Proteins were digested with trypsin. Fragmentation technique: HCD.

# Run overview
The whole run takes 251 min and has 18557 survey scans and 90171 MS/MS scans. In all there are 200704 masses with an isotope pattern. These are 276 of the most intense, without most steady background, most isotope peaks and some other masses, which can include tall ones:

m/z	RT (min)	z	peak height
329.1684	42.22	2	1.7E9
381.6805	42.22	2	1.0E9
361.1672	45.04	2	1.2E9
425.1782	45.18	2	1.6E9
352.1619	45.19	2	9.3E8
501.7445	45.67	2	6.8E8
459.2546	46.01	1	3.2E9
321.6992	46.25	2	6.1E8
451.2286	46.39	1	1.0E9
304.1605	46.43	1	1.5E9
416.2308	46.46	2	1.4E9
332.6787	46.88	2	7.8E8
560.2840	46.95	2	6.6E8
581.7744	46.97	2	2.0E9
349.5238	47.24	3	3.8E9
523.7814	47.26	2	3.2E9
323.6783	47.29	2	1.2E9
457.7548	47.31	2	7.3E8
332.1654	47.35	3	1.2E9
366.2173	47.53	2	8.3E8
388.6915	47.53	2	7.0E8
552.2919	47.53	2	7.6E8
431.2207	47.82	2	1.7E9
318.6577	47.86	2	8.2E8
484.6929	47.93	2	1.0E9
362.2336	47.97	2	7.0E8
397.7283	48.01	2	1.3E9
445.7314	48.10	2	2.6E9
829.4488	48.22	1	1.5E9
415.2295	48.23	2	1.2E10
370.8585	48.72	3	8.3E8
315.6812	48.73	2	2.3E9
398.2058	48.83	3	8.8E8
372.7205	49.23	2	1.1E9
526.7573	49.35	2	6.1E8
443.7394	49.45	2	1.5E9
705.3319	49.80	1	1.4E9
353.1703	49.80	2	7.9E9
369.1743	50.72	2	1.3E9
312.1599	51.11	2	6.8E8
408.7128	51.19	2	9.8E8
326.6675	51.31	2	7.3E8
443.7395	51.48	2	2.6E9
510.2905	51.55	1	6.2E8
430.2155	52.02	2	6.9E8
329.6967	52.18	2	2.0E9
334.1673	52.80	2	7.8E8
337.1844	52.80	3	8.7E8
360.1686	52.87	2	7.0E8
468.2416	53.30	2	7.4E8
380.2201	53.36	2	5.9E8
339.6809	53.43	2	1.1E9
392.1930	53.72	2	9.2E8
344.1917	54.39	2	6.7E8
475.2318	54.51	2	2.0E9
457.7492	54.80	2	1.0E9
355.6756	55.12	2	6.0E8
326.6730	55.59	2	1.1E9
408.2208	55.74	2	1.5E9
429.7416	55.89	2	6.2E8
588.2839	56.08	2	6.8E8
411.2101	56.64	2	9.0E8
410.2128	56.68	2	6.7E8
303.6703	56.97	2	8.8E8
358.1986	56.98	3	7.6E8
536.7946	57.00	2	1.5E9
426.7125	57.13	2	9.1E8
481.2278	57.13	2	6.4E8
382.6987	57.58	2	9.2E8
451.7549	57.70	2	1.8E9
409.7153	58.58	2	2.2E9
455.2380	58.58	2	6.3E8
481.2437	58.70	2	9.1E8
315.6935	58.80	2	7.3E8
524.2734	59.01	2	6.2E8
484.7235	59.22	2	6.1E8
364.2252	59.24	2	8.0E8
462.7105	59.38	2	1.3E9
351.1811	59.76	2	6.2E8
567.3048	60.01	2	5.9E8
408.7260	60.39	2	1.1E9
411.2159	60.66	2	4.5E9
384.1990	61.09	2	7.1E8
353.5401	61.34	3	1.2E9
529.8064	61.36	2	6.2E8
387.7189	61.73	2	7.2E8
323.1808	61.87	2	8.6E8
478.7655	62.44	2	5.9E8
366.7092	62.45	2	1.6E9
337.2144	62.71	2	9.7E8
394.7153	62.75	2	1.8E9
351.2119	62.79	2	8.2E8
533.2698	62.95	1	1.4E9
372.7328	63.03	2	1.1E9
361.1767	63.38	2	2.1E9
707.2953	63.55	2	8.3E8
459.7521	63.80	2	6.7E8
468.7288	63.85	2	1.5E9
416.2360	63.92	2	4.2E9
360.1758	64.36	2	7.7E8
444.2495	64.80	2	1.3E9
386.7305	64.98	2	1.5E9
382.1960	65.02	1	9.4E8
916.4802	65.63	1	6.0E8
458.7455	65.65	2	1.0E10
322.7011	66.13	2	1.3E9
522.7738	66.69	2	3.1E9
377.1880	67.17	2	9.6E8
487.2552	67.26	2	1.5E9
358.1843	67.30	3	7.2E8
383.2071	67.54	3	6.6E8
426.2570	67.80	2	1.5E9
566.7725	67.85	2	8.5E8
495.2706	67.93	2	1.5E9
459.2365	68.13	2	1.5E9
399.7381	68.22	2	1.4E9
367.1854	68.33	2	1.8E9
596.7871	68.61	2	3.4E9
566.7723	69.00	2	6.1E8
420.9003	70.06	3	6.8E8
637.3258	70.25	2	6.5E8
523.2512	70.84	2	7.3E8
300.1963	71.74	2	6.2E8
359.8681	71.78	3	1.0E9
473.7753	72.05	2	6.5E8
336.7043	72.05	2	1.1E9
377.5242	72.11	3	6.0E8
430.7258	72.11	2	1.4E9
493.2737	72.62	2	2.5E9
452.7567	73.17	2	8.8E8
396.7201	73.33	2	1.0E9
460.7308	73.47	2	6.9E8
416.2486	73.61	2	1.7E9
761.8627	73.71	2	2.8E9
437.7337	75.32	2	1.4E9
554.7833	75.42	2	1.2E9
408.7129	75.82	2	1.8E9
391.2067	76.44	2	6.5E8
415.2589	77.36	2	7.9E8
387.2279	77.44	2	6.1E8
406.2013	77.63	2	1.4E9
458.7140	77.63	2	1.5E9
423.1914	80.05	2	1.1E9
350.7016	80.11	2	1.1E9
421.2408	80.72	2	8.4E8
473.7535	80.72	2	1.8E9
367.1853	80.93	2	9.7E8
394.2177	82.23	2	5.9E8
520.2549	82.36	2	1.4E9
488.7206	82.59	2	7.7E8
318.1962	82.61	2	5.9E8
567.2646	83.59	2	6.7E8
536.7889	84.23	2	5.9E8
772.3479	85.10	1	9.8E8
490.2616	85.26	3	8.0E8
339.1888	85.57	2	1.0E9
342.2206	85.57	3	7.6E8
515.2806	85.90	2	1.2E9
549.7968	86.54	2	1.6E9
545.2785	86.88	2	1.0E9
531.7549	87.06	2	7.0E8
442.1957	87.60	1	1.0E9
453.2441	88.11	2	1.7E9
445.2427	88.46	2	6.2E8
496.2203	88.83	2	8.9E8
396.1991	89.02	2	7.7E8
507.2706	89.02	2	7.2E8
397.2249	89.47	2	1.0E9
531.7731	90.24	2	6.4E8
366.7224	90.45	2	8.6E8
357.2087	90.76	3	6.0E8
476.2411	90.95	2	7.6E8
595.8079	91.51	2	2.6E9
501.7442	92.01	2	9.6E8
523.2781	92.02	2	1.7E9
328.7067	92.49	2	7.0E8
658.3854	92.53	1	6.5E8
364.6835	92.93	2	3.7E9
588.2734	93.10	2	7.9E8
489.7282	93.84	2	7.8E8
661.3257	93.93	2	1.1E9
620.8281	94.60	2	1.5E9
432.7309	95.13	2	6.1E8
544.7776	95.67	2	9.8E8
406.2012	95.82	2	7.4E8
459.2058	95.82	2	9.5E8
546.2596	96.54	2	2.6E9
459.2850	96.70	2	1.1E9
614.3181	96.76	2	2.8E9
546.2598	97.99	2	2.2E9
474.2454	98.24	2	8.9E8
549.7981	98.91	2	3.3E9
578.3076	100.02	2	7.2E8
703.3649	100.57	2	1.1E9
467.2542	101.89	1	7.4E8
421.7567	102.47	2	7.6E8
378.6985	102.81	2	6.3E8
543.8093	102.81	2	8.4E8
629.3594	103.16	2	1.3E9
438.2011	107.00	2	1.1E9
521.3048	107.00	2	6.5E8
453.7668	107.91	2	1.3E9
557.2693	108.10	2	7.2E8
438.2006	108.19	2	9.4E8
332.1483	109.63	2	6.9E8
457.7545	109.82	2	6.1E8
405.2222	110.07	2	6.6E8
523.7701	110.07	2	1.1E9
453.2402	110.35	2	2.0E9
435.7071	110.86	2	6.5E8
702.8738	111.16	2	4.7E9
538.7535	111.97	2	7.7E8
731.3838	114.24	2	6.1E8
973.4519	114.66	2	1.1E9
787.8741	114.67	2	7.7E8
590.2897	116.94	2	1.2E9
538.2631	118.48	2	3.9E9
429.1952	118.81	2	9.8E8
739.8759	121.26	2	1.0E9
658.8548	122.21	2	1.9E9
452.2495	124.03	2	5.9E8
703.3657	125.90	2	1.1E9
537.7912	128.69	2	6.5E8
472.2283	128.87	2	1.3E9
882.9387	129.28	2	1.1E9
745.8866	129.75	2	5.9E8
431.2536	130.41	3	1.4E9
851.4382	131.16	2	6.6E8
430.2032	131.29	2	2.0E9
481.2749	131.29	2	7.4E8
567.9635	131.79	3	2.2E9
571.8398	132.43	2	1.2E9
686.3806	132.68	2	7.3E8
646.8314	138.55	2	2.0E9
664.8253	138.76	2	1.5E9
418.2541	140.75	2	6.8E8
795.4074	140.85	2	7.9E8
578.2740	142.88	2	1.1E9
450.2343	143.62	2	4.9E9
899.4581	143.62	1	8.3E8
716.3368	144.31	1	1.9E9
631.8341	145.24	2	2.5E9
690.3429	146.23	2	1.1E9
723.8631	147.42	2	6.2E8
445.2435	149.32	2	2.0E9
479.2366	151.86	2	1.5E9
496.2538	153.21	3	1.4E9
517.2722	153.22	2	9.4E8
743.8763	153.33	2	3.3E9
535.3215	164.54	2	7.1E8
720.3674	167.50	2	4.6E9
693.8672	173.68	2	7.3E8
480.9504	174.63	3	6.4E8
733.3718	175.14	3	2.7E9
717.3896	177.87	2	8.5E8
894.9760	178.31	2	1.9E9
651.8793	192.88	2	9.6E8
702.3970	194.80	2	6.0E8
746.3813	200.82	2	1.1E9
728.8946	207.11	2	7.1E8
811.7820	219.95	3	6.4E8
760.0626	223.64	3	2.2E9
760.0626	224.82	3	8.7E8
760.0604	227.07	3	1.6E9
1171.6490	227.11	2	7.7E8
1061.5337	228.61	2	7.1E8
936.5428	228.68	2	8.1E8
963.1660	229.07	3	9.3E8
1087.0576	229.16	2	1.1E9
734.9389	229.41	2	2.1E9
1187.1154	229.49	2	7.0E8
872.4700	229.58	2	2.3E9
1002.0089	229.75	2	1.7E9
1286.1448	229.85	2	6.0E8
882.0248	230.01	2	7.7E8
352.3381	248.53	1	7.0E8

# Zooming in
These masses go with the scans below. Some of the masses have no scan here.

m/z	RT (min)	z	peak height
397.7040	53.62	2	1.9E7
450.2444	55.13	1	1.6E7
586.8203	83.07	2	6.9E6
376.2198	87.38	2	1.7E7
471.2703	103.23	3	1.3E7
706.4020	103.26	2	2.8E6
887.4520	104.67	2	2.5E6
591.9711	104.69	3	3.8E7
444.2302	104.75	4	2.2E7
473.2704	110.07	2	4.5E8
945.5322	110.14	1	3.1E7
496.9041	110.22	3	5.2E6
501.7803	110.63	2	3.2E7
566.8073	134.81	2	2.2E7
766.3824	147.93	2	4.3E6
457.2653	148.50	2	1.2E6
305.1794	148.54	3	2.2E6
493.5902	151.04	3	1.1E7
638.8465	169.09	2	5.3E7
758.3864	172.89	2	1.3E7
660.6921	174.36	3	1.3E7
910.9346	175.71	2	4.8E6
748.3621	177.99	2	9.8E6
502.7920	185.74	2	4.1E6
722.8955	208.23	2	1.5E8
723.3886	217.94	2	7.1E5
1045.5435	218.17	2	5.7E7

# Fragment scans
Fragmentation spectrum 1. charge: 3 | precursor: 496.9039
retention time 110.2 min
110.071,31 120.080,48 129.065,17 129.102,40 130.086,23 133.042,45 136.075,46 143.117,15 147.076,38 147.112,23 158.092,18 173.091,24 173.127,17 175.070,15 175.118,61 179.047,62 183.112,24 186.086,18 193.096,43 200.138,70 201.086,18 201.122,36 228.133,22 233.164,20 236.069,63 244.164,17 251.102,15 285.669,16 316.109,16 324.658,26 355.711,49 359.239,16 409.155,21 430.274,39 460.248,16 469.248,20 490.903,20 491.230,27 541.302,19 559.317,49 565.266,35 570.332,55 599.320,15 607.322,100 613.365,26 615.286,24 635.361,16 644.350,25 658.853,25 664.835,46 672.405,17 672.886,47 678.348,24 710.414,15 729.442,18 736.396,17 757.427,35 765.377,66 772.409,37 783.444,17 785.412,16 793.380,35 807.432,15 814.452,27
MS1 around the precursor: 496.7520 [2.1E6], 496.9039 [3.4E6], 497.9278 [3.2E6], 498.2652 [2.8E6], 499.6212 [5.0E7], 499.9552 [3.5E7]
Peak identities:
* 133.042 = a1
* 158.092 = y1-NH3
* 175.118 = y1
* 359.239 = y3
* 409.155 = b6++
* 430.274 = y4
* 490.903 = parent-H2O+++
* 491.230 = parent-NH3+++
* 541.302 = y5-H2O
* 559.317 = y5
* 607.322 = y10++
* 664.835 = y11++
* 672.405 = y6
Call: C(+57.02)DC(+57.02)RPQLEAALR
Confidence: 99%
Alternative assignments: n/a

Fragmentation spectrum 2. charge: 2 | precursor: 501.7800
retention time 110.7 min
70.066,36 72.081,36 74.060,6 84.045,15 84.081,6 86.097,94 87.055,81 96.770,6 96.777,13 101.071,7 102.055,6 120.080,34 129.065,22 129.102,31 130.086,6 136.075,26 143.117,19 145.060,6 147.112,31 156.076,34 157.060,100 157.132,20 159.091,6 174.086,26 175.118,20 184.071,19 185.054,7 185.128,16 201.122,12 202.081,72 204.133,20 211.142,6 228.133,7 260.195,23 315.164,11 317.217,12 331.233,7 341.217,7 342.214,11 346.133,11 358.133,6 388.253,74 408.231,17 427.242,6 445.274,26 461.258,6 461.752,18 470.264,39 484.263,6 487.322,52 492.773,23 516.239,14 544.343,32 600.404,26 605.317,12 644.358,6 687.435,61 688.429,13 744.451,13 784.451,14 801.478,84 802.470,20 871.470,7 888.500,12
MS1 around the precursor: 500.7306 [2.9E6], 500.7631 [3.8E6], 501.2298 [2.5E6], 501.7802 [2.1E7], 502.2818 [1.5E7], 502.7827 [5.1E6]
Peak identities:
* 72.081 = Imm-V
* 84.081 = Imm-K-NH3
* 86.097 = Imm-L/I
* 87.055 = a1
* 101.071 = internal GA-CO
* 129.065 = internal GA
* 129.102 = y1-H2O
* 130.086 = y1-NH3
* 147.112 = y1
* 157.132 = internal AL-CO
* 174.086 = a2
* 184.071 = b2-H2O
* 185.128 = internal AL
* 201.122 = internal SL
* 202.081 = b2
* 228.133 = internal VGA
* 260.195 = y2
* 315.164 = internal NSL
* 331.233 = y3
* 341.217 = internal LVGA
* 388.253 = y4
* 487.322 = y5
* 492.773 = parent-H2O++
* 516.239 = b5
* 600.404 = y6
* 687.435 = y7
* 784.451 = y8-NH3
* 801.478 = y8
Call: (+57.02)-GSNSLVGALK
Confidence: 65%
Alternative assignments: n/a

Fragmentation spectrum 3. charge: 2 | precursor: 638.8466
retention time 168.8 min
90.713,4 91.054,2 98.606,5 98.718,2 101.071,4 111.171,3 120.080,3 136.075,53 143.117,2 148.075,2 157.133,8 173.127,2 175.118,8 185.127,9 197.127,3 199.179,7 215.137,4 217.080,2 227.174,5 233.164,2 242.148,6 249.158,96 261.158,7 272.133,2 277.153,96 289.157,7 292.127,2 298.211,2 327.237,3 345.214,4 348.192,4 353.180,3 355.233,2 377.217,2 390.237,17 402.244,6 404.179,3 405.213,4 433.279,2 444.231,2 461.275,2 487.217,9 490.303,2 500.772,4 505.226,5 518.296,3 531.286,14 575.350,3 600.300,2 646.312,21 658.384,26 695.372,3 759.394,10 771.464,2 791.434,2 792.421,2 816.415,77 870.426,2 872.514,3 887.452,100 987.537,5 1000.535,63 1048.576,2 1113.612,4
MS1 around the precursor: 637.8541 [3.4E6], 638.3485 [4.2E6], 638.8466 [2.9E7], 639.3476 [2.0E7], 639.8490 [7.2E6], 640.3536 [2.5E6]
Peak identities:
* 136.075 = Imm-Y
* 157.133 = internal IA-CO
* 175.118 = y1
* 185.127 = internal IA
* 199.179 = internal LI-CO
* 227.174 = internal LI
* 242.148 = internal IAG
* 249.158 = a2
* 272.133 = y2-NH3
* 277.153 = b2
* 289.157 = y2
* 298.211 = internal LIA
* 355.233 = internal LIAG
* 390.237 = b3
* 402.244 = y3
* 433.279 = a4
* 444.231 = y8++
* 461.275 = b4
* 490.303 = a5
* 500.772 = y9++
* 518.296 = b5
* 531.286 = y4
* 646.312 = y5
* 759.394 = y6
* 816.415 = y7
* 870.426 = y8-NH3
* 887.452 = y8
* 1000.535 = y9
* 1113.612 = y10
Call: YLIAGLDEINR
Confidence: 99%
Alternative assignments: n/a

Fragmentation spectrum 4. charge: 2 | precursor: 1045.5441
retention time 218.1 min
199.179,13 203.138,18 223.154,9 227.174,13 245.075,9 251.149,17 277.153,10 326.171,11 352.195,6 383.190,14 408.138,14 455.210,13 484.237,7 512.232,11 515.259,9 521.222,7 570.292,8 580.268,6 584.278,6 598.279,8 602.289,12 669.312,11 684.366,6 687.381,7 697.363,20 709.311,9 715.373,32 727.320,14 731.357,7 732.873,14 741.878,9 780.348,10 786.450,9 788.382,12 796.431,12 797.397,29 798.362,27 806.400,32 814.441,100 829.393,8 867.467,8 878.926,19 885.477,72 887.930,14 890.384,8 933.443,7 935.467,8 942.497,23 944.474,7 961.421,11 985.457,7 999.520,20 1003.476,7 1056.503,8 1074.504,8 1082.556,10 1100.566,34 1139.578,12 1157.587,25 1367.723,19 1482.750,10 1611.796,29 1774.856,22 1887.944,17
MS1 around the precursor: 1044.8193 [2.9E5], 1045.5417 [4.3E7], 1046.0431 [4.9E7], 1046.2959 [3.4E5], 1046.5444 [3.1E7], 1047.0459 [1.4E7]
Peak identities:
* 199.179 = internal LI-CO
* 203.138 = y2
* 223.154 = a2
* 227.174 = internal LI
* 245.075 = internal DE
* 251.149 = b2
* 277.153 = internal YL
* 326.171 = internal PLD
* 352.195 = b3
* 383.190 = internal GPLD
* 408.138 = internal DEY
* 455.210 = internal PLDE
* 515.259 = b4
* 521.222 = internal LDEY
* 570.292 = b12-H2O++
* 584.278 = b5-H2O
* 602.289 = b5
* 684.366 = b14++
* 687.381 = a6
* 697.363 = b6-H2O
* 715.373 = b6
* 731.357 = internal PLDEYL
* 732.873 = b15-H2O++
* 741.878 = b15++
* 786.450 = a7
* 796.431 = b7-H2O
* 797.397 = b16-H2O++
* 806.400 = b16++
* 814.441 = b7
* 867.467 = b8-H2O
* 878.926 = b17-H2O++
* 885.477 = b8
* 887.930 = b17++
* 935.467 = b18-H2O++
* 942.497 = b9
* 944.474 = b18++
* 999.520 = b10
* 1082.556 = b11-H2O
* 1100.566 = b11
* 1139.578 = b12-H2O
* 1157.587 = b12
* 1367.723 = b14
* 1482.750 = b15
* 1611.796 = b16
* 1774.856 = b17
* 1887.944 = b18
Call: HITYSLVAGGTGPLDEYLIA
Confidence: 99%
Alternative assignments: n/a

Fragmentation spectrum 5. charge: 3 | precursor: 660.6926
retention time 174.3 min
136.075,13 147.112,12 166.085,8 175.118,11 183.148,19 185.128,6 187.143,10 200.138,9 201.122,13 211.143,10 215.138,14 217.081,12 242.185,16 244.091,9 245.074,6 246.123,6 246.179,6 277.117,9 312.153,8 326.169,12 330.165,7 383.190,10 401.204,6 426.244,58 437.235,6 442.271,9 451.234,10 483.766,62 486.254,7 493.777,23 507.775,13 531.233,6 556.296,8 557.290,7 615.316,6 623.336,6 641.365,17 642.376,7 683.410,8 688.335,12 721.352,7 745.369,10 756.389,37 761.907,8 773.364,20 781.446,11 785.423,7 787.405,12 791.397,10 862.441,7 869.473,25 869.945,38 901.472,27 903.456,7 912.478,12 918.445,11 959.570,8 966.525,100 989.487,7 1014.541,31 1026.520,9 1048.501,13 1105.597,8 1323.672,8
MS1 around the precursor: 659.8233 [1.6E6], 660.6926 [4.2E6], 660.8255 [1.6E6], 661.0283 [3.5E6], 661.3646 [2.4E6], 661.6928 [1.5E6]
Peak identities: none made
Call: no confident match

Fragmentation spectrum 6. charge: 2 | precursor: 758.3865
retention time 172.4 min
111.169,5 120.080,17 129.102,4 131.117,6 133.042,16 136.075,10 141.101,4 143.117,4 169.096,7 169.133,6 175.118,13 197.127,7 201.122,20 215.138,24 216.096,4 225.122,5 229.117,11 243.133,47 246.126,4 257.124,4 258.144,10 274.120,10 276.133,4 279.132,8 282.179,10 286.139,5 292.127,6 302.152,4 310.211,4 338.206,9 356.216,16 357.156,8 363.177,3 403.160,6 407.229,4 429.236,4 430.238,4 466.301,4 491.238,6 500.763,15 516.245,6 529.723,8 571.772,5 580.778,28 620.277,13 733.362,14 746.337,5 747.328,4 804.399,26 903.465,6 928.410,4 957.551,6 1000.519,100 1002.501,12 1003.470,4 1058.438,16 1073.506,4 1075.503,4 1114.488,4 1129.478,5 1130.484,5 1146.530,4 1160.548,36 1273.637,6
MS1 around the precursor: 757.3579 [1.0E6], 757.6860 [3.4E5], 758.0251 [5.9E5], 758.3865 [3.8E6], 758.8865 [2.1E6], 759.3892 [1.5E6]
Peak identities:
* 133.042 = Imm-C(cam)
* 169.133 = internal PV-CO
* 175.118 = y1
* 197.127 = internal PV
* 215.138 = a2
* 225.122 = b2-H2O
* 243.133 = b2
* 246.126 = internal IC(+57.02)-CO
* 274.120 = internal IC(+57.02)
* 338.206 = b3-H2O
* 356.216 = b3
* 357.156 = internal C(+57.02)PV
* 363.177 = y3
* 491.238 = y4
* 500.763 = y9++
* 516.245 = b4
* 571.772 = y10-H2O++
* 580.778 = y10++
* 620.277 = y5
* 733.362 = y6
* 804.399 = y7
* 903.465 = y8
* 1000.519 = y9
* 1160.548 = y10
* 1273.637 = y11
Call: ELIC(+57.02)PVAIEQGMR
Confidence: 99%
Alternative assignments: n/a

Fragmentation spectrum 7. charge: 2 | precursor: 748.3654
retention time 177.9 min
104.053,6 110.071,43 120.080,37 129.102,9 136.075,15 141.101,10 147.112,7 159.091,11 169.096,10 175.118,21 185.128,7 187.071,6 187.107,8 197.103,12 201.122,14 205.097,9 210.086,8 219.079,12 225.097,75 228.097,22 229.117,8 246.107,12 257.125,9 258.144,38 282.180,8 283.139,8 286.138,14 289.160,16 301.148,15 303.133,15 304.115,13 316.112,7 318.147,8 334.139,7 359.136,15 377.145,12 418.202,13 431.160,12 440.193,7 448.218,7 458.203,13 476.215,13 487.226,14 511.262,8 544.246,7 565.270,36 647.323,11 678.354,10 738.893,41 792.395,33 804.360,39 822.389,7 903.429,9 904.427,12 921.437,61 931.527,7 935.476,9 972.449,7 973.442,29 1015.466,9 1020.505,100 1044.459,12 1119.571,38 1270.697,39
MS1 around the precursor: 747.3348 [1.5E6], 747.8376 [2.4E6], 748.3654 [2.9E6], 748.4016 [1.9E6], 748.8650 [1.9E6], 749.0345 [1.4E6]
Peak identities:
* 104.053 = Imm-M
* 120.080 = Imm-F
* 175.118 = y1
* 201.122 = internal VE-CO
* 219.079 = internal SM
* 228.097 = b3-H2O
* 229.117 = internal VE
* 246.107 = b3
* 289.160 = y2
* 318.147 = internal SMV
* 359.136 = b4-H2O
* 377.145 = b4
* 418.202 = y3
* 448.218 = a5
* 458.203 = b5-H2O
* 476.215 = b5
* 565.270 = y4
* 678.354 = y5
* 792.395 = y6
* 903.429 = y7-H2O
* 921.437 = y7
* 1020.505 = y8
* 1119.571 = y9
Call: GTSMVVENIFENR
Confidence: 99%
Alternative assignments: n/a

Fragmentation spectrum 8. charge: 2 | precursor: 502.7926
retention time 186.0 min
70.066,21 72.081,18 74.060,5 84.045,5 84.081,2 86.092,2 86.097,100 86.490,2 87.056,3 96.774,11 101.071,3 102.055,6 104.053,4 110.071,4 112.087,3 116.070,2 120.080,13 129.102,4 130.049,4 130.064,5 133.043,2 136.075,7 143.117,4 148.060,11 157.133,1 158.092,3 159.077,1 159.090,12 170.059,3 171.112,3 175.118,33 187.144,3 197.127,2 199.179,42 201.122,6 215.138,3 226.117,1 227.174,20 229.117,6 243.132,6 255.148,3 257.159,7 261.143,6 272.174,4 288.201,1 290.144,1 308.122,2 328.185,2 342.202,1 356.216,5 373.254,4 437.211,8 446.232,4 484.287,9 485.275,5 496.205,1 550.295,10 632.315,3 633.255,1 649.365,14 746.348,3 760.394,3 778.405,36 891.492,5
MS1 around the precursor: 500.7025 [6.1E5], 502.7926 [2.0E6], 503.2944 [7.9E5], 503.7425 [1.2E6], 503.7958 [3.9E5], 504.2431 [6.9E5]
Peak identities:
* 72.081 = Imm-V
* 84.045 = Imm-E-H2O
* 86.097 = Imm-L/I
* 102.055 = Imm-E
* 112.087 = Imm-R-NH3
* 120.080 = Imm-F
* 158.092 = y1-NH3
* 175.118 = y1
* 199.179 = a2
* 201.122 = internal EV-CO
* 215.138 = internal LE-CO
* 227.174 = b2
* 229.117 = internal EV
* 243.132 = internal LE
* 290.144 = y2
* 342.202 = internal LEV
* 356.216 = b3
* 437.211 = y3
* 550.295 = y4
* 649.365 = y5
* 760.394 = y6-H2O
* 778.405 = y6
* 891.492 = y7
Call: LLEVIFDR
Confidence: 99%
Alternative assignments: n/a

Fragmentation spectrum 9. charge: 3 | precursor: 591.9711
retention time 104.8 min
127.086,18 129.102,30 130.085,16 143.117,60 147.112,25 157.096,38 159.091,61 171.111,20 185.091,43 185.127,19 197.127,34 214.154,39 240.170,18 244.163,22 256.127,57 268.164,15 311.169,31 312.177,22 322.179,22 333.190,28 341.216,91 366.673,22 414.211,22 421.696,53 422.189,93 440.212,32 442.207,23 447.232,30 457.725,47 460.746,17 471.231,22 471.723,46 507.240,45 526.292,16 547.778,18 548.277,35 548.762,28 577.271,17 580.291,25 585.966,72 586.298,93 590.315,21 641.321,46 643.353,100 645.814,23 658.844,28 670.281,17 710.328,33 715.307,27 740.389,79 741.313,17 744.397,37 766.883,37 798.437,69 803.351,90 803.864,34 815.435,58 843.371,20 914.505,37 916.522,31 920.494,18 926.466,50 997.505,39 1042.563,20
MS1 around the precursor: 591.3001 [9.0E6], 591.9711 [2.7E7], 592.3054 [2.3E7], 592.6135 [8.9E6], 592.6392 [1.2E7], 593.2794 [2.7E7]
Peak identities:
* 129.102 = y1-H2O
* 130.085 = y1-NH3
* 143.117 = internal VA-CO
* 147.112 = y1
* 159.091 = Imm-W
* 171.111 = internal VA
* 197.127 = internal PV
* 214.154 = a2
* 311.169 = internal PVN
* 322.179 = y5++
* 333.190 = y2
* 366.673 = b6++
* 421.696 = b7-H2O++
* 422.189 = b7-NH3++
* 440.212 = b4-H2O
* 447.232 = y3
* 471.231 = b8-H2O++
* 471.723 = b8-NH3++
* 507.240 = b9-NH3++
* 577.271 = b5-H2O
* 585.966 = parent-H2O+++
* 586.298 = parent-NH3+++
* 590.315 = y10++
* 643.353 = y5
* 658.844 = y11++
* 715.307 = b6-NH3
* 744.397 = y6
* 766.883 = y13++
* 815.435 = y7
* 843.371 = b7-NH3
* 914.505 = y8
* 1042.563 = y9
Call: QLTDHHQVATPVNWK
Confidence: 99%
Alternative assignments: n/a

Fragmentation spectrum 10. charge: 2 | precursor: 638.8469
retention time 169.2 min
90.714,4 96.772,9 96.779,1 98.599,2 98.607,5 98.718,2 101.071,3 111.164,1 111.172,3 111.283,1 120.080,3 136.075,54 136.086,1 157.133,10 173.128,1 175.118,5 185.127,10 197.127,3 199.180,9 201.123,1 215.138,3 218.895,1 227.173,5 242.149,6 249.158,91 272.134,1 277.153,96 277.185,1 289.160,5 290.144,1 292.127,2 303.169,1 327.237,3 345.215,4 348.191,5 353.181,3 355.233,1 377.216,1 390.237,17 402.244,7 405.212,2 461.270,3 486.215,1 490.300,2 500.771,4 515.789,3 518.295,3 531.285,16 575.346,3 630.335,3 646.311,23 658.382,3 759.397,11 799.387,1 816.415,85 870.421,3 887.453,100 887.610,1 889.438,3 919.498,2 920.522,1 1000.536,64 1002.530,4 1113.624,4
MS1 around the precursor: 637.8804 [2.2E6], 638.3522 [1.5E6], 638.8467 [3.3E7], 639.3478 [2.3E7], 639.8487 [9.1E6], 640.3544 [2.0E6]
The same precursor as scan 3 and at about the same time. Shared peaks include that scan's y4, y5, y6, y7, y8, y9, y9++ and y10.
Peak identities:
* 136.075 = Imm-Y
* 157.133 = internal IA-CO
* 175.118 = y1
* 185.127 = internal IA
* 199.180 = internal LI-CO
* 227.173 = internal LI
* 242.149 = internal IAG
* 249.158 = a2
* 272.134 = y2-NH3
* 277.153 = b2
* 289.160 = y2
* 355.233 = internal LIAG
* 390.237 = b3
* 402.244 = y3
* 461.270 = b4
* 490.300 = a5
* 500.771 = y9++
* 518.295 = b5
* 531.285 = y4
* 630.335 = parent-NH3++
* 646.311 = y5
* 759.397 = y6
* 799.387 = y7-NH3
* 816.415 = y7
* 870.421 = y8-NH3
* 887.453 = y8
* 1000.536 = y9
* 1113.624 = y10
Call: YLIAGLDEINR
Confidence: 99%
Alternative assignments: n/a

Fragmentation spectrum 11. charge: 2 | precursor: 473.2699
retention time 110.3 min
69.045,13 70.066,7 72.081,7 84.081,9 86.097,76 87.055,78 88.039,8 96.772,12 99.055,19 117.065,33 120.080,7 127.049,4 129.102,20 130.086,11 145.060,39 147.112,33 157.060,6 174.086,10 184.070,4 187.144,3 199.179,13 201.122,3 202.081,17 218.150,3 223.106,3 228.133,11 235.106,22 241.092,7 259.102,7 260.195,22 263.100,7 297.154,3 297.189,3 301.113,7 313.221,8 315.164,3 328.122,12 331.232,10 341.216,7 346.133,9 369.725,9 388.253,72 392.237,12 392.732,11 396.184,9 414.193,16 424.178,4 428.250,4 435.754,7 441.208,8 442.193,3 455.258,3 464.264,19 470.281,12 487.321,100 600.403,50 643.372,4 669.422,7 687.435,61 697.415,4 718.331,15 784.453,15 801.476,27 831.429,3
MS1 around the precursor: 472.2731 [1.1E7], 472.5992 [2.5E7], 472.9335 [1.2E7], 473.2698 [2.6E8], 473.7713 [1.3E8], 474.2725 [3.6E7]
Peak identities:
* 72.081 = Imm-V
* 84.081 = Imm-K-NH3
* 86.097 = Imm-L/I
* 87.055 = Imm-N
* 117.065 = a2
* 127.049 = b2-H2O
* 129.102 = y1-H2O
* 130.086 = y1-NH3
* 145.060 = b2
* 147.112 = y1
* 174.086 = internal SN-CO
* 184.070 = internal SN-H2O
* 201.122 = internal SL
* 202.081 = internal SN
* 228.133 = internal VGA
* 241.092 = b3-H2O
* 259.102 = b3
* 260.195 = y2
* 297.154 = internal NSL-H2O
* 313.221 = y3-H2O
* 315.164 = internal NSL
* 328.122 = b4-H2O
* 331.232 = y3
* 341.216 = internal LVGA
* 346.133 = b4
* 388.253 = y4
* 392.237 = y8-H2O++
* 392.732 = y8-NH3++
* 435.754 = y9-H2O++
* 441.208 = b5-H2O
* 442.193 = b5-NH3
* 464.264 = parent-H2O++
* 487.321 = y5
* 600.403 = y6
* 669.422 = y7-H2O
* 687.435 = y7
* 784.453 = y8-NH3
* 801.476 = y8
Call: GSNSLVGALK
Confidence: 99%
Alternative assignments: n/a

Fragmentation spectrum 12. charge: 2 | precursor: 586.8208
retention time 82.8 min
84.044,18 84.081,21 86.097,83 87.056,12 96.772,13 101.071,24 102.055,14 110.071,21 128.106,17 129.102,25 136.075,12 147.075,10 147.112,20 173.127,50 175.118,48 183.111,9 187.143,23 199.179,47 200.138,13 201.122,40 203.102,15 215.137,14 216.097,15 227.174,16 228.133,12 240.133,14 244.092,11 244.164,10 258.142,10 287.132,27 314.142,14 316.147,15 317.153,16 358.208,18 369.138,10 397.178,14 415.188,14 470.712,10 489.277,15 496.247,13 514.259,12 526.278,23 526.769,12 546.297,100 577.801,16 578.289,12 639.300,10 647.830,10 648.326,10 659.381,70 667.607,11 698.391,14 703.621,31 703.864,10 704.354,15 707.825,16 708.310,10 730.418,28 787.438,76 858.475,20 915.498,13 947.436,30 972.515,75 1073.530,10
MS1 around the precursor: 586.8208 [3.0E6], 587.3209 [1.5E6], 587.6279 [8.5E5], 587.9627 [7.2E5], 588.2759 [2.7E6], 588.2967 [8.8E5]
Peak identities:
* 86.097 = Imm-L/I
* 173.127 = a2
* 175.118 = y1
* 183.111 = b2-H2O
* 201.122 = b2
* 216.097 = internal TGG
* 240.133 = b3-H2O
* 258.142 = b3
* 287.132 = internal TGGA
* 489.277 = y5
* 496.247 = b7-H2O
* 514.259 = b7
* 546.297 = y6
* 659.381 = y7
* 730.418 = y8
* 787.438 = y9
* 858.475 = y10
* 915.498 = y11
* 972.515 = y12
Call: VTGGAGAIGAATAR
Confidence: 99%
Alternative assignments: n/a

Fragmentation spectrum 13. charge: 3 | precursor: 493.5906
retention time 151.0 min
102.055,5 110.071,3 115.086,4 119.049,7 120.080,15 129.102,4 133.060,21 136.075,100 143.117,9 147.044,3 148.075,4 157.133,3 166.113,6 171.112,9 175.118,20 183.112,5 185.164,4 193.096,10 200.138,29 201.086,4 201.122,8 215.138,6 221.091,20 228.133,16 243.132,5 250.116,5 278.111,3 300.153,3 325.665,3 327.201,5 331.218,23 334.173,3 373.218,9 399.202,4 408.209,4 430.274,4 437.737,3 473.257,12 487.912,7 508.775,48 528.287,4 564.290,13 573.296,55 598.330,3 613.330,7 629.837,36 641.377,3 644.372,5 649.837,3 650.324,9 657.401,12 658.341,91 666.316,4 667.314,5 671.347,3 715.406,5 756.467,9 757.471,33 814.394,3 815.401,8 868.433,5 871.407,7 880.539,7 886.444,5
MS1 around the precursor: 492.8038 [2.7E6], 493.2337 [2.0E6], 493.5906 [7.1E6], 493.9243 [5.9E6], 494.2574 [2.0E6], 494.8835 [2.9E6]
Peak identities:
* 102.055 = Imm-E
* 136.075 = Imm-Y
* 143.117 = internal GL-CO
* 166.113 = y2++
* 171.112 = internal GL
* 175.118 = y1
* 183.112 = internal SI-H2O
* 193.096 = a2
* 201.086 = internal EA
* 201.122 = internal SI
* 215.138 = internal LE-CO
* 221.091 = b2
* 243.132 = internal LE
* 300.153 = internal GLE
* 331.218 = y2
* 334.173 = b3
* 373.218 = y6++
* 437.737 = y7++
* 473.257 = y8++
* 487.912 = parent-NH3+++
* 508.775 = y9++
* 528.287 = y4-NH3
* 564.290 = y10-H2O++
* 573.296 = y10++
* 629.837 = y11++
* 649.837 = y12-NH3++
Call: YGLEAAESIVDRR
Confidence: 99%
Alternative assignments: n/a

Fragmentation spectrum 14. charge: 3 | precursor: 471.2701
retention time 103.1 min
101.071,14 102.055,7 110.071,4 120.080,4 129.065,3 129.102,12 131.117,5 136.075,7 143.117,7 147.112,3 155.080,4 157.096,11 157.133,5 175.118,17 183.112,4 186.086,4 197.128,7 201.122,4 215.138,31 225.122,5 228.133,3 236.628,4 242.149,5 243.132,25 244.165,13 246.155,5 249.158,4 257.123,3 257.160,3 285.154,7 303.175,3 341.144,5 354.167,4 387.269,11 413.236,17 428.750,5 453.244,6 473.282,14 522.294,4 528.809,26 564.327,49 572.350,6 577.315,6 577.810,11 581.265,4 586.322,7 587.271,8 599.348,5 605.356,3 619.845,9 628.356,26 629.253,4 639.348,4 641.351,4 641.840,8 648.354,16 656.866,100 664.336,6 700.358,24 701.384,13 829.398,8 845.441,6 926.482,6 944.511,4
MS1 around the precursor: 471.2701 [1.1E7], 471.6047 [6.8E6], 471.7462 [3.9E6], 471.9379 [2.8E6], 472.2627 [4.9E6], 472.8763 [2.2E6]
Peak identities:
* 101.071 = Imm-Q
* 129.102 = a2
* 157.096 = b2
* 175.118 = y1
* 183.112 = internal LS-H2O
* 186.086 = internal GQ
* 201.122 = internal LS
* 257.123 = internal GQA
* 257.160 = a3
* 285.154 = b3
* 387.269 = y3
* 428.750 = y7++
* 528.809 = y9++
* 564.327 = y10++
* 599.348 = y5
* 619.845 = y11-NH3++
* 628.356 = y11++
* 639.348 = b7-H2O
* 648.354 = y12-NH3++
* 656.866 = y12++
Call: VGQALSTRPDLVR
Confidence: 99%
Alternative assignments: n/a

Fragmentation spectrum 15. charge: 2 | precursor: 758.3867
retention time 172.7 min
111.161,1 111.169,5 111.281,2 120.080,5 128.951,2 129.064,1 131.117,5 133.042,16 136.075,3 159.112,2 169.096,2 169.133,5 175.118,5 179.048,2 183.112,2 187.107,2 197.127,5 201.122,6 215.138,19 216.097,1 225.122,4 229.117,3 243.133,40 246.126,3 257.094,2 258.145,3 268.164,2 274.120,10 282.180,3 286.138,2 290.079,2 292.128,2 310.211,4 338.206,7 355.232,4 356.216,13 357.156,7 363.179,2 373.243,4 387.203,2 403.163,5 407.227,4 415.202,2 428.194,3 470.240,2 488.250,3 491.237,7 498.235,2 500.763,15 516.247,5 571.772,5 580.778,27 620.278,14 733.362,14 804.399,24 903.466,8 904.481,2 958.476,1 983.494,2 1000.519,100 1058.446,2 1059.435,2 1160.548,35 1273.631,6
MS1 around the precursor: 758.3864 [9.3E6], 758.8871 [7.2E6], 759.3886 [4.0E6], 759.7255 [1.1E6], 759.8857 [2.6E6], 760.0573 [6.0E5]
Same precursor as scan 6 and at about the same time. The peaks in common include scan 6's y6, y7, y8, y9, y9++, y10, y10++ and y11.
Peak identities:
* 133.042 = Imm-C(cam)
* 169.133 = internal PV-CO
* 175.118 = y1
* 197.127 = internal PV
* 215.138 = a2
* 225.122 = b2-H2O
* 243.133 = b2
* 246.126 = internal IC(+57.02)-CO
* 268.164 = internal PVA
* 274.120 = internal IC(+57.02)
* 338.206 = b3-H2O
* 356.216 = b3
* 357.156 = internal C(+57.02)PV
* 363.179 = y3
* 387.203 = internal LIC(+57.02)
* 428.194 = internal C(+57.02)PVA
* 470.240 = internal IC(+57.02)PV
* 488.250 = a4
* 491.237 = y4
* 498.235 = b4-H2O
* 500.763 = y9++
* 516.247 = b4
* 571.772 = y10-H2O++
* 580.778 = y10++
* 620.278 = y5
* 733.362 = y6
* 804.399 = y7
* 903.466 = y8
* 983.494 = y9-NH3
* 1000.519 = y9
* 1160.548 = y10
* 1273.631 = y11
Call: ELIC(+57.02)PVAIEQGMR
Confidence: 99%
Alternative assignments: n/a

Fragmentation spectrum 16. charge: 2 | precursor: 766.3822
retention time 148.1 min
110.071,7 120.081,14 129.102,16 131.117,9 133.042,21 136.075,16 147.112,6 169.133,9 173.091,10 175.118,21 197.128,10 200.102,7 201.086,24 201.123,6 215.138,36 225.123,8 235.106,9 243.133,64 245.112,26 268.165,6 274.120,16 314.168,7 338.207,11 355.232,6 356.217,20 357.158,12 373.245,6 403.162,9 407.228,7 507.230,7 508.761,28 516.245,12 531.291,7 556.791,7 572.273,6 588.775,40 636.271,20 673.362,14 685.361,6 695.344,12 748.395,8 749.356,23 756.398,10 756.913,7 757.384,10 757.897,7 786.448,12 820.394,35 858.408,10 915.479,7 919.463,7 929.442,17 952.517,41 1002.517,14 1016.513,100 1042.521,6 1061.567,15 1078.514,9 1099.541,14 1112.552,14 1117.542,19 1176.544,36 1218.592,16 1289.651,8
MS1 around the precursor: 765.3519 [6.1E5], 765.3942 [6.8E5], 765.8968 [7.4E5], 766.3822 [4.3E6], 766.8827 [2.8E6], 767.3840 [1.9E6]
Against scan 15, this peptide measures about 15.99 Da heavier. The peaks in common include scan 15's b2, b3, b4 and y1. Moved by the same mass: that scan's y4 to 507.230, y5 to 636.271, y6 to 749.356, y7 to 820.394, y8 to 919.463.
Peak identities:
* 133.042 = Imm-C(cam)
* 169.133 = internal PV-CO
* 175.118 = y1
* 197.128 = internal PV
* 215.138 = a2
* 225.123 = b2-H2O
* 243.133 = b2
* 268.165 = internal PVA
* 274.120 = internal IC(+57.02)
* 314.168 = internal AIE
* 338.207 = b3-H2O
* 356.217 = b3
* 357.158 = internal C(+57.02)PV
* 507.230 = y4
* 508.761 = y9++
* 516.245 = b4
* 572.273 = y5-CH4SO
* 588.775 = y10++
* 636.271 = y5
* 685.361 = y6-CH4SO
* 749.356 = y6
* 756.398 = y7-CH4SO
* 820.394 = y7
* 919.463 = y8
* 952.517 = y9-CH4SO
* 1016.513 = y9
* 1112.552 = y10-CH4SO
* 1176.544 = y10
Call: ELIC(+57.02)PVAIEQGM(+15.99)R
Confidence: 99%
Alternative assignments: n/a

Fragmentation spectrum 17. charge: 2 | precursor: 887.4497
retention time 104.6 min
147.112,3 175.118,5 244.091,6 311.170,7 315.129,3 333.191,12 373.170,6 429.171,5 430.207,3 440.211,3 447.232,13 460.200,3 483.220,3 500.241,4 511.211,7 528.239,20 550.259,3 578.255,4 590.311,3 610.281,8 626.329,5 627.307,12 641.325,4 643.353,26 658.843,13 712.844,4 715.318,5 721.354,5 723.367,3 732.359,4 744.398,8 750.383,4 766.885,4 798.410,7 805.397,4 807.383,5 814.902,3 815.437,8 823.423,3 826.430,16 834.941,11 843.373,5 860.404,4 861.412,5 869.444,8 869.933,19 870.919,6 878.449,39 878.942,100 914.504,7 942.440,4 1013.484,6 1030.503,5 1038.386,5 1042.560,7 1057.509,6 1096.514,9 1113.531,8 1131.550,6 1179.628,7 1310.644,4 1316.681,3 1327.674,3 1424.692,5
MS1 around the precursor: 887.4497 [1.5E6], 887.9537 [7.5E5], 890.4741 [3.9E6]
The same neutral mass as scan 9, in a different charge state and at about the same time. Shared peaks include that scan's y5, y6, y7, y8, y9, y10++, y11++ and y13++.
Peak identities:
* 147.112 = y1
* 311.170 = internal PVN
* 333.191 = y2
* 430.207 = y3-NH3
* 440.211 = b4-H2O
* 447.232 = y3
* 578.255 = b5-NH3
* 590.311 = y10++
* 626.329 = y5-NH3
* 643.353 = y5
* 658.843 = y11++
* 712.844 = b13-NH3++
* 715.318 = b6-NH3
* 721.354 = b13++
* 744.398 = y6
* 766.885 = y13++
* 798.410 = y7-NH3
* 805.397 = b14-H2O++
* 814.902 = y14-NH3++
* 815.437 = y7
* 823.423 = y14++
* 843.373 = b7-NH3
* 860.404 = b7
* 878.449 = parent-H2O++
* 878.942 = parent-NH3++
* 914.504 = y8
* 942.440 = b8-NH3
* 1013.484 = b9-NH3
* 1030.503 = b9
* 1042.560 = y9
* 1113.531 = b10-H2O
* 1131.550 = b10
* 1179.628 = y10
* 1310.644 = b12-NH3
* 1316.681 = y11
* 1327.674 = b12
* 1424.692 = b13-NH3
Call: QLTDHHQVATPVNWK
Confidence: 99%
Alternative assignments: n/a

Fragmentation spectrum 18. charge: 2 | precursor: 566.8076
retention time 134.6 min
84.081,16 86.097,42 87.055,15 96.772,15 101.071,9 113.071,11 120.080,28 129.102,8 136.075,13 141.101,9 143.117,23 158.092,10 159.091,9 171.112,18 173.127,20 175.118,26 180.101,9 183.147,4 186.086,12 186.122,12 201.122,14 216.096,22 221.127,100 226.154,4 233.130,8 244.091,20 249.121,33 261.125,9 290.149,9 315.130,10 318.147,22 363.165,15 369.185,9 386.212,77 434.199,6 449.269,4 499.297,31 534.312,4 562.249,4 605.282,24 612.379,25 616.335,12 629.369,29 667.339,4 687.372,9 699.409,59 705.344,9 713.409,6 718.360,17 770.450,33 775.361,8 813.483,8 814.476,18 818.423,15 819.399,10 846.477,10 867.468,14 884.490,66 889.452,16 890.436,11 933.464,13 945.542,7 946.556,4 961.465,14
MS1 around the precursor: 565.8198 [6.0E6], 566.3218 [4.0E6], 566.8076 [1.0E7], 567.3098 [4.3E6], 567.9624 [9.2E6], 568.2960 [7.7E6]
Peak identities:
* 86.097 = Imm-L/I
* 87.055 = Imm-N
* 120.080 = Imm-F
* 158.092 = y1-NH3
* 173.127 = internal SL-CO
* 175.118 = y1
* 186.086 = internal NA
* 201.122 = internal SL
* 221.127 = a2
* 249.121 = b2
* 363.165 = b3
* 369.185 = y3-NH3
* 386.212 = y3
* 434.199 = b4
* 499.297 = y4
* 612.379 = y5
* 699.409 = y6
* 770.450 = y7
* 867.468 = y8-NH3
* 884.490 = y8
Call: TFNASLIPNR
Confidence: 99%
Alternative assignments: n/a

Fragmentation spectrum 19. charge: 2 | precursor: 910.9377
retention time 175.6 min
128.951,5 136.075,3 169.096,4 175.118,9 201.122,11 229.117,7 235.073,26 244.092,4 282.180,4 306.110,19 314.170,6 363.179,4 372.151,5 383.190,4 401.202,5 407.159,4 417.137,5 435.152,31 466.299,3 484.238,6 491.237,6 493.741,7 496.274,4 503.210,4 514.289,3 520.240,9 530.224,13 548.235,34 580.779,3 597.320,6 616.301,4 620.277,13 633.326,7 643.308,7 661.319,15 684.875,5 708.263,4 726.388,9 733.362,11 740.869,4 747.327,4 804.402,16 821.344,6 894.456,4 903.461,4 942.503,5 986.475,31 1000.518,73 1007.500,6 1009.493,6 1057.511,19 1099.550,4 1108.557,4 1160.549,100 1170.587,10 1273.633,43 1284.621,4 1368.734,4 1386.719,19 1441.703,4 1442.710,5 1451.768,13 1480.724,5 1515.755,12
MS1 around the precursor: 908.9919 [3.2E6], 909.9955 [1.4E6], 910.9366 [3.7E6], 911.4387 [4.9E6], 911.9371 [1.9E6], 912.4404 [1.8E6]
Against scan 15, this peptide measures about 305.10 Da heavier. Shared peaks include scan 15's y5, y6, y7, y8, y9, y10, y10++ and y11. Moved by the same mass: scan 15's b2 to 548.235 (b5 here), b3 to 661.319 (b6 here), b4 to 821.344 (b7 here).
Peak identities:
* 175.118 = y1
* 235.073 = b2
* 306.110 = b3
* 314.170 = internal AEL
* 363.179 = y3
* 401.202 = internal SAEL
* 407.159 = a4
* 417.137 = b4-H2O
* 435.152 = b4
* 484.238 = b5-CH4SO
* 491.237 = y4
* 520.240 = a5
* 530.224 = b5-H2O
* 548.235 = b5
* 580.779 = y10++
* 597.320 = b6-CH4SO
* 620.277 = y5
* 633.326 = a6
* 643.308 = b6-H2O
* 661.319 = b6
* 733.362 = y6
* 804.402 = y7
* 821.344 = b7
* 903.461 = y8
* 1000.518 = y9
* 1160.549 = y10
* 1273.633 = y11
* 1386.719 = y12
* 1515.755 = y13
Call: M(+15.99)SAELIC(+57.02)PVAIEQGMR
Confidence: 98%
Alternative assignments: n/a

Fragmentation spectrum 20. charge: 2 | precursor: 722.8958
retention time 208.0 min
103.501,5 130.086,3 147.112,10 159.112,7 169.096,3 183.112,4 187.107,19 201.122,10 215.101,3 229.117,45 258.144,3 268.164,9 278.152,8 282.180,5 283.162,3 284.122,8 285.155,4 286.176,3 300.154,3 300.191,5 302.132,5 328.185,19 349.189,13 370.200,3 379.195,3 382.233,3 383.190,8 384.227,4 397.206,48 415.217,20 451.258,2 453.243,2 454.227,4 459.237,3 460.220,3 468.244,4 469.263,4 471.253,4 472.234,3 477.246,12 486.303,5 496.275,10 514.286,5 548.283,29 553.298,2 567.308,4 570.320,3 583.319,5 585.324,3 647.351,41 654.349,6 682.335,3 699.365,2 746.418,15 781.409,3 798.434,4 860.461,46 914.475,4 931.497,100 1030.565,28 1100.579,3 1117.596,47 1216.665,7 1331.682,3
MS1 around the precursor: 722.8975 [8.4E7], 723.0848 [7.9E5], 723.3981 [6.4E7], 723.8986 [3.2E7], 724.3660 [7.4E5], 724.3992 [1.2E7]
Peak identities:
* 130.086 = y1-NH3
* 147.112 = y1
* 159.112 = internal VS-CO
* 169.096 = internal VS-H2O
* 187.107 = internal VS
* 201.122 = a2
* 215.101 = internal DV
* 229.117 = b2
* 258.144 = internal SVA
* 268.164 = internal VSV-H2O
* 278.152 = y2
* 284.122 = internal DVS-H2O
* 285.155 = internal VAN
* 286.176 = internal VSV
* 300.191 = a3
* 302.132 = internal DVS
* 328.185 = b3
* 349.189 = y3
* 397.206 = b4-H2O
* 415.217 = b4
* 459.237 = y4-H2O
* 460.220 = y4-NH3
* 477.246 = y4
* 496.275 = b5-H2O
* 514.286 = b5
* 548.283 = y5
* 567.308 = b6-H2O
* 585.324 = b6
* 647.351 = y6
* 682.335 = b7-NH3
* 699.365 = b7
* 746.418 = y7
* 781.409 = b8-NH3
* 798.434 = b8
* 860.461 = y8
* 914.475 = y9-NH3
* 931.497 = y9
* 1030.565 = y10
* 1100.579 = y11-NH3
* 1117.596 = y11
* 1216.665 = y12
* 1331.682 = y13
Call: LDVSVANVVAQAMK
Confidence: 99%
Alternative assignments: n/a

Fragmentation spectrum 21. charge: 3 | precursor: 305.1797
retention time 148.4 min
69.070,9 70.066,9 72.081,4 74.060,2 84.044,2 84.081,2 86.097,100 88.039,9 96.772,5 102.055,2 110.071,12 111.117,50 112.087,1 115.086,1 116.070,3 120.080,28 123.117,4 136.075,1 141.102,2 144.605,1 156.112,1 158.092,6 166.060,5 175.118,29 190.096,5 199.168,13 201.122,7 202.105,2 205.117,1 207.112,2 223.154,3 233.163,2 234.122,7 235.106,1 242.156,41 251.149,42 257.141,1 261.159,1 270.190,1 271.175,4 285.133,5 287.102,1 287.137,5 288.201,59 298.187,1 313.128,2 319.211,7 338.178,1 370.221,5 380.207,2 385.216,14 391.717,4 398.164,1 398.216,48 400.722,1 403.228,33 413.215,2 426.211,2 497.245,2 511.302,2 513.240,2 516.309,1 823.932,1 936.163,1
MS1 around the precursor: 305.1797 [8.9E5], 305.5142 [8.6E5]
Peak identities:
* 86.097 = Imm-L/I
* 88.039 = Imm-D
* 110.071 = Imm-H
* 112.087 = Imm-R-NH3
* 120.080 = Imm-F
* 144.605 = y2++
* 158.092 = y1-NH3
* 175.118 = y1
* 223.154 = a2
* 233.163 = internal FL-CO
* 251.149 = b2
* 261.159 = internal FL
* 270.190 = y2-H2O
* 271.175 = y2-NH3
* 285.133 = internal HF
* 288.201 = y2
* 370.221 = a3
* 380.207 = b3-H2O
* 385.216 = y3-H2O
* 391.717 = y6-H2O++
* 398.216 = b3
* 400.722 = y6++
* 403.228 = y3
* 511.302 = b4
* 513.240 = internal HFLD
* 516.309 = y4
Call: LHFLDLR
Confidence: 99%
Alternative assignments: n/a

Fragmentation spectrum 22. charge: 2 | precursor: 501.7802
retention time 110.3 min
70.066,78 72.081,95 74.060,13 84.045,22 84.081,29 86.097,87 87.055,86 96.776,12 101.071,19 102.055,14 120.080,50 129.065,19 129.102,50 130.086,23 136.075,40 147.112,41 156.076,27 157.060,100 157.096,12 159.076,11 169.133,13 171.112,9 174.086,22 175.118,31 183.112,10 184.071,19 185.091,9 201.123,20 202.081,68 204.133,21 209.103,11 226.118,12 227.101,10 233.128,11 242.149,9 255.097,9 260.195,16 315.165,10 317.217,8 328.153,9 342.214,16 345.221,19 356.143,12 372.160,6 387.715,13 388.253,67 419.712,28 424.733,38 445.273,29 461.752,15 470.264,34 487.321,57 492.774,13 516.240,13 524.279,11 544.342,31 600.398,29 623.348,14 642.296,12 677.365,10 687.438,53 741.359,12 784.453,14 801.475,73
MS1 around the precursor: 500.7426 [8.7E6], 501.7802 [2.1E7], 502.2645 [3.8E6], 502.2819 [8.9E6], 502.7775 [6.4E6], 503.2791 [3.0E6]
Against scan 11, the neutral mass is about 57.02 Da heavier. Shared peaks include that scan's y1, y2, y4, y5, y7 and y8. Shifted by that mass: scan 11's b2 to 202.081.
Peak identities:
* 72.081 = Imm-V
* 84.081 = Imm-K-NH3
* 86.097 = Imm-L/I
* 87.055 = a1
* 101.071 = internal GA-CO
* 129.065 = internal GA
* 129.102 = y1-H2O
* 130.086 = y1-NH3
* 147.112 = y1
* 157.096 = internal VG
* 174.086 = a2
* 183.112 = internal SL-H2O
* 184.071 = b2-H2O
* 201.123 = internal SL
* 202.081 = b2
* 242.149 = internal GAL
* 260.195 = y2
* 315.165 = internal NSL
* 388.253 = y4
* 487.321 = y5
* 492.774 = parent-H2O++
* 516.240 = b5
* 687.438 = y7
* 784.453 = y8-NH3
* 801.475 = y8
Call: (+57.02)-GSNSLVGALK
Confidence: 65%
Alternative assignments: n/a

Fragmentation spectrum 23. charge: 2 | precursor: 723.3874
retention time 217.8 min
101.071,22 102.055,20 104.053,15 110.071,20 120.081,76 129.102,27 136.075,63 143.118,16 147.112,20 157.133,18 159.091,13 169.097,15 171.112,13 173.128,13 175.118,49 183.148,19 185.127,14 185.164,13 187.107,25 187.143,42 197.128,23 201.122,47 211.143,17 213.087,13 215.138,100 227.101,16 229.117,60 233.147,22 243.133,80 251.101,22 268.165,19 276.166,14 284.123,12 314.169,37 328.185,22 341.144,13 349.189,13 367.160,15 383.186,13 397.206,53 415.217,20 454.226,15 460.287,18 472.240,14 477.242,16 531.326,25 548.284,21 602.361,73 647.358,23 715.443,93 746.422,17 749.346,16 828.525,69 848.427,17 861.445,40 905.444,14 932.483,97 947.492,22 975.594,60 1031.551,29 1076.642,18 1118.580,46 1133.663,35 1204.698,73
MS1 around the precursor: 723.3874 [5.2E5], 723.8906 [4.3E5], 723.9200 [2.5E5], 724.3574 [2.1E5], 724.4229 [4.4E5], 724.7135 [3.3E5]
Relative to scan 20, the neutral mass is about 0.98 Da heavier. Shared peaks include that scan's b2, b3, b4, y1, y3, y4, y5 and y7. Shifted by that mass: that scan's y8 to 861.445, y9 to 932.483, y10 to 1031.551, y11 to 1118.580.
Peak identities:
* 101.071 = Imm-Q
* 104.053 = Imm-M
* 129.102 = y1-H2O
* 147.112 = y1
* 201.122 = a2
* 229.117 = b2
* 314.169 = internal N(+0.98)VV
* 328.185 = b3
* 349.189 = y3
* 397.206 = b4-H2O
* 415.217 = b4
* 477.242 = y4
* 548.284 = y5
* 746.422 = y7
* 861.445 = y8
* 932.483 = y9
* 1031.551 = y10
* 1118.580 = y11
Call: LDVSVAN(+0.98)VVAQAMK
Confidence: 99%
Alternative assignments: n/a

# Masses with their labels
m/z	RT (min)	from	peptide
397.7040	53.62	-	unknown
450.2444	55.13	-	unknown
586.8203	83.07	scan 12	VTGGAGAIGAATAR
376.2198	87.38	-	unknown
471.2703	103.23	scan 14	VGQALSTRPDLVR
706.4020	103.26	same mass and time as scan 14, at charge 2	VGQALSTRPDLVR
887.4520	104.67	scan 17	QLTDHHQVATPVNWK
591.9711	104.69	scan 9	QLTDHHQVATPVNWK
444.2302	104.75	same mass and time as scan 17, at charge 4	QLTDHHQVATPVNWK
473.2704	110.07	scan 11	GSNSLVGALK
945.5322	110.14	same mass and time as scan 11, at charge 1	GSNSLVGALK
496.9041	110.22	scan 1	C(+57.02)DC(+57.02)RPQLEAALR
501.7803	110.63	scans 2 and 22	(+57.02)-GSNSLVGALK (uncertain)
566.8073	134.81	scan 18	TFNASLIPNR
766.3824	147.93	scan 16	ELIC(+57.02)PVAIEQGM(+15.99)R
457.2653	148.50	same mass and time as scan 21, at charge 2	LHFLDLR
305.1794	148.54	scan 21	LHFLDLR
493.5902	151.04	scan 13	YGLEAAESIVDRR
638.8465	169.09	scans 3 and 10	YLIAGLDEINR
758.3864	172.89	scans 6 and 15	ELIC(+57.02)PVAIEQGMR
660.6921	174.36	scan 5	unknown
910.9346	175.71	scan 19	M(+15.99)SAELIC(+57.02)PVAIEQGMR
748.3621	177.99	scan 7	GTSMVVENIFENR
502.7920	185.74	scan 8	LLEVIFDR
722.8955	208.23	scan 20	LDVSVANVVAQAMK
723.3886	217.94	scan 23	LDVSVAN(+0.98)VVAQAMK
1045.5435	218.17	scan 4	HITYSLVAGGTGPLDEYLIA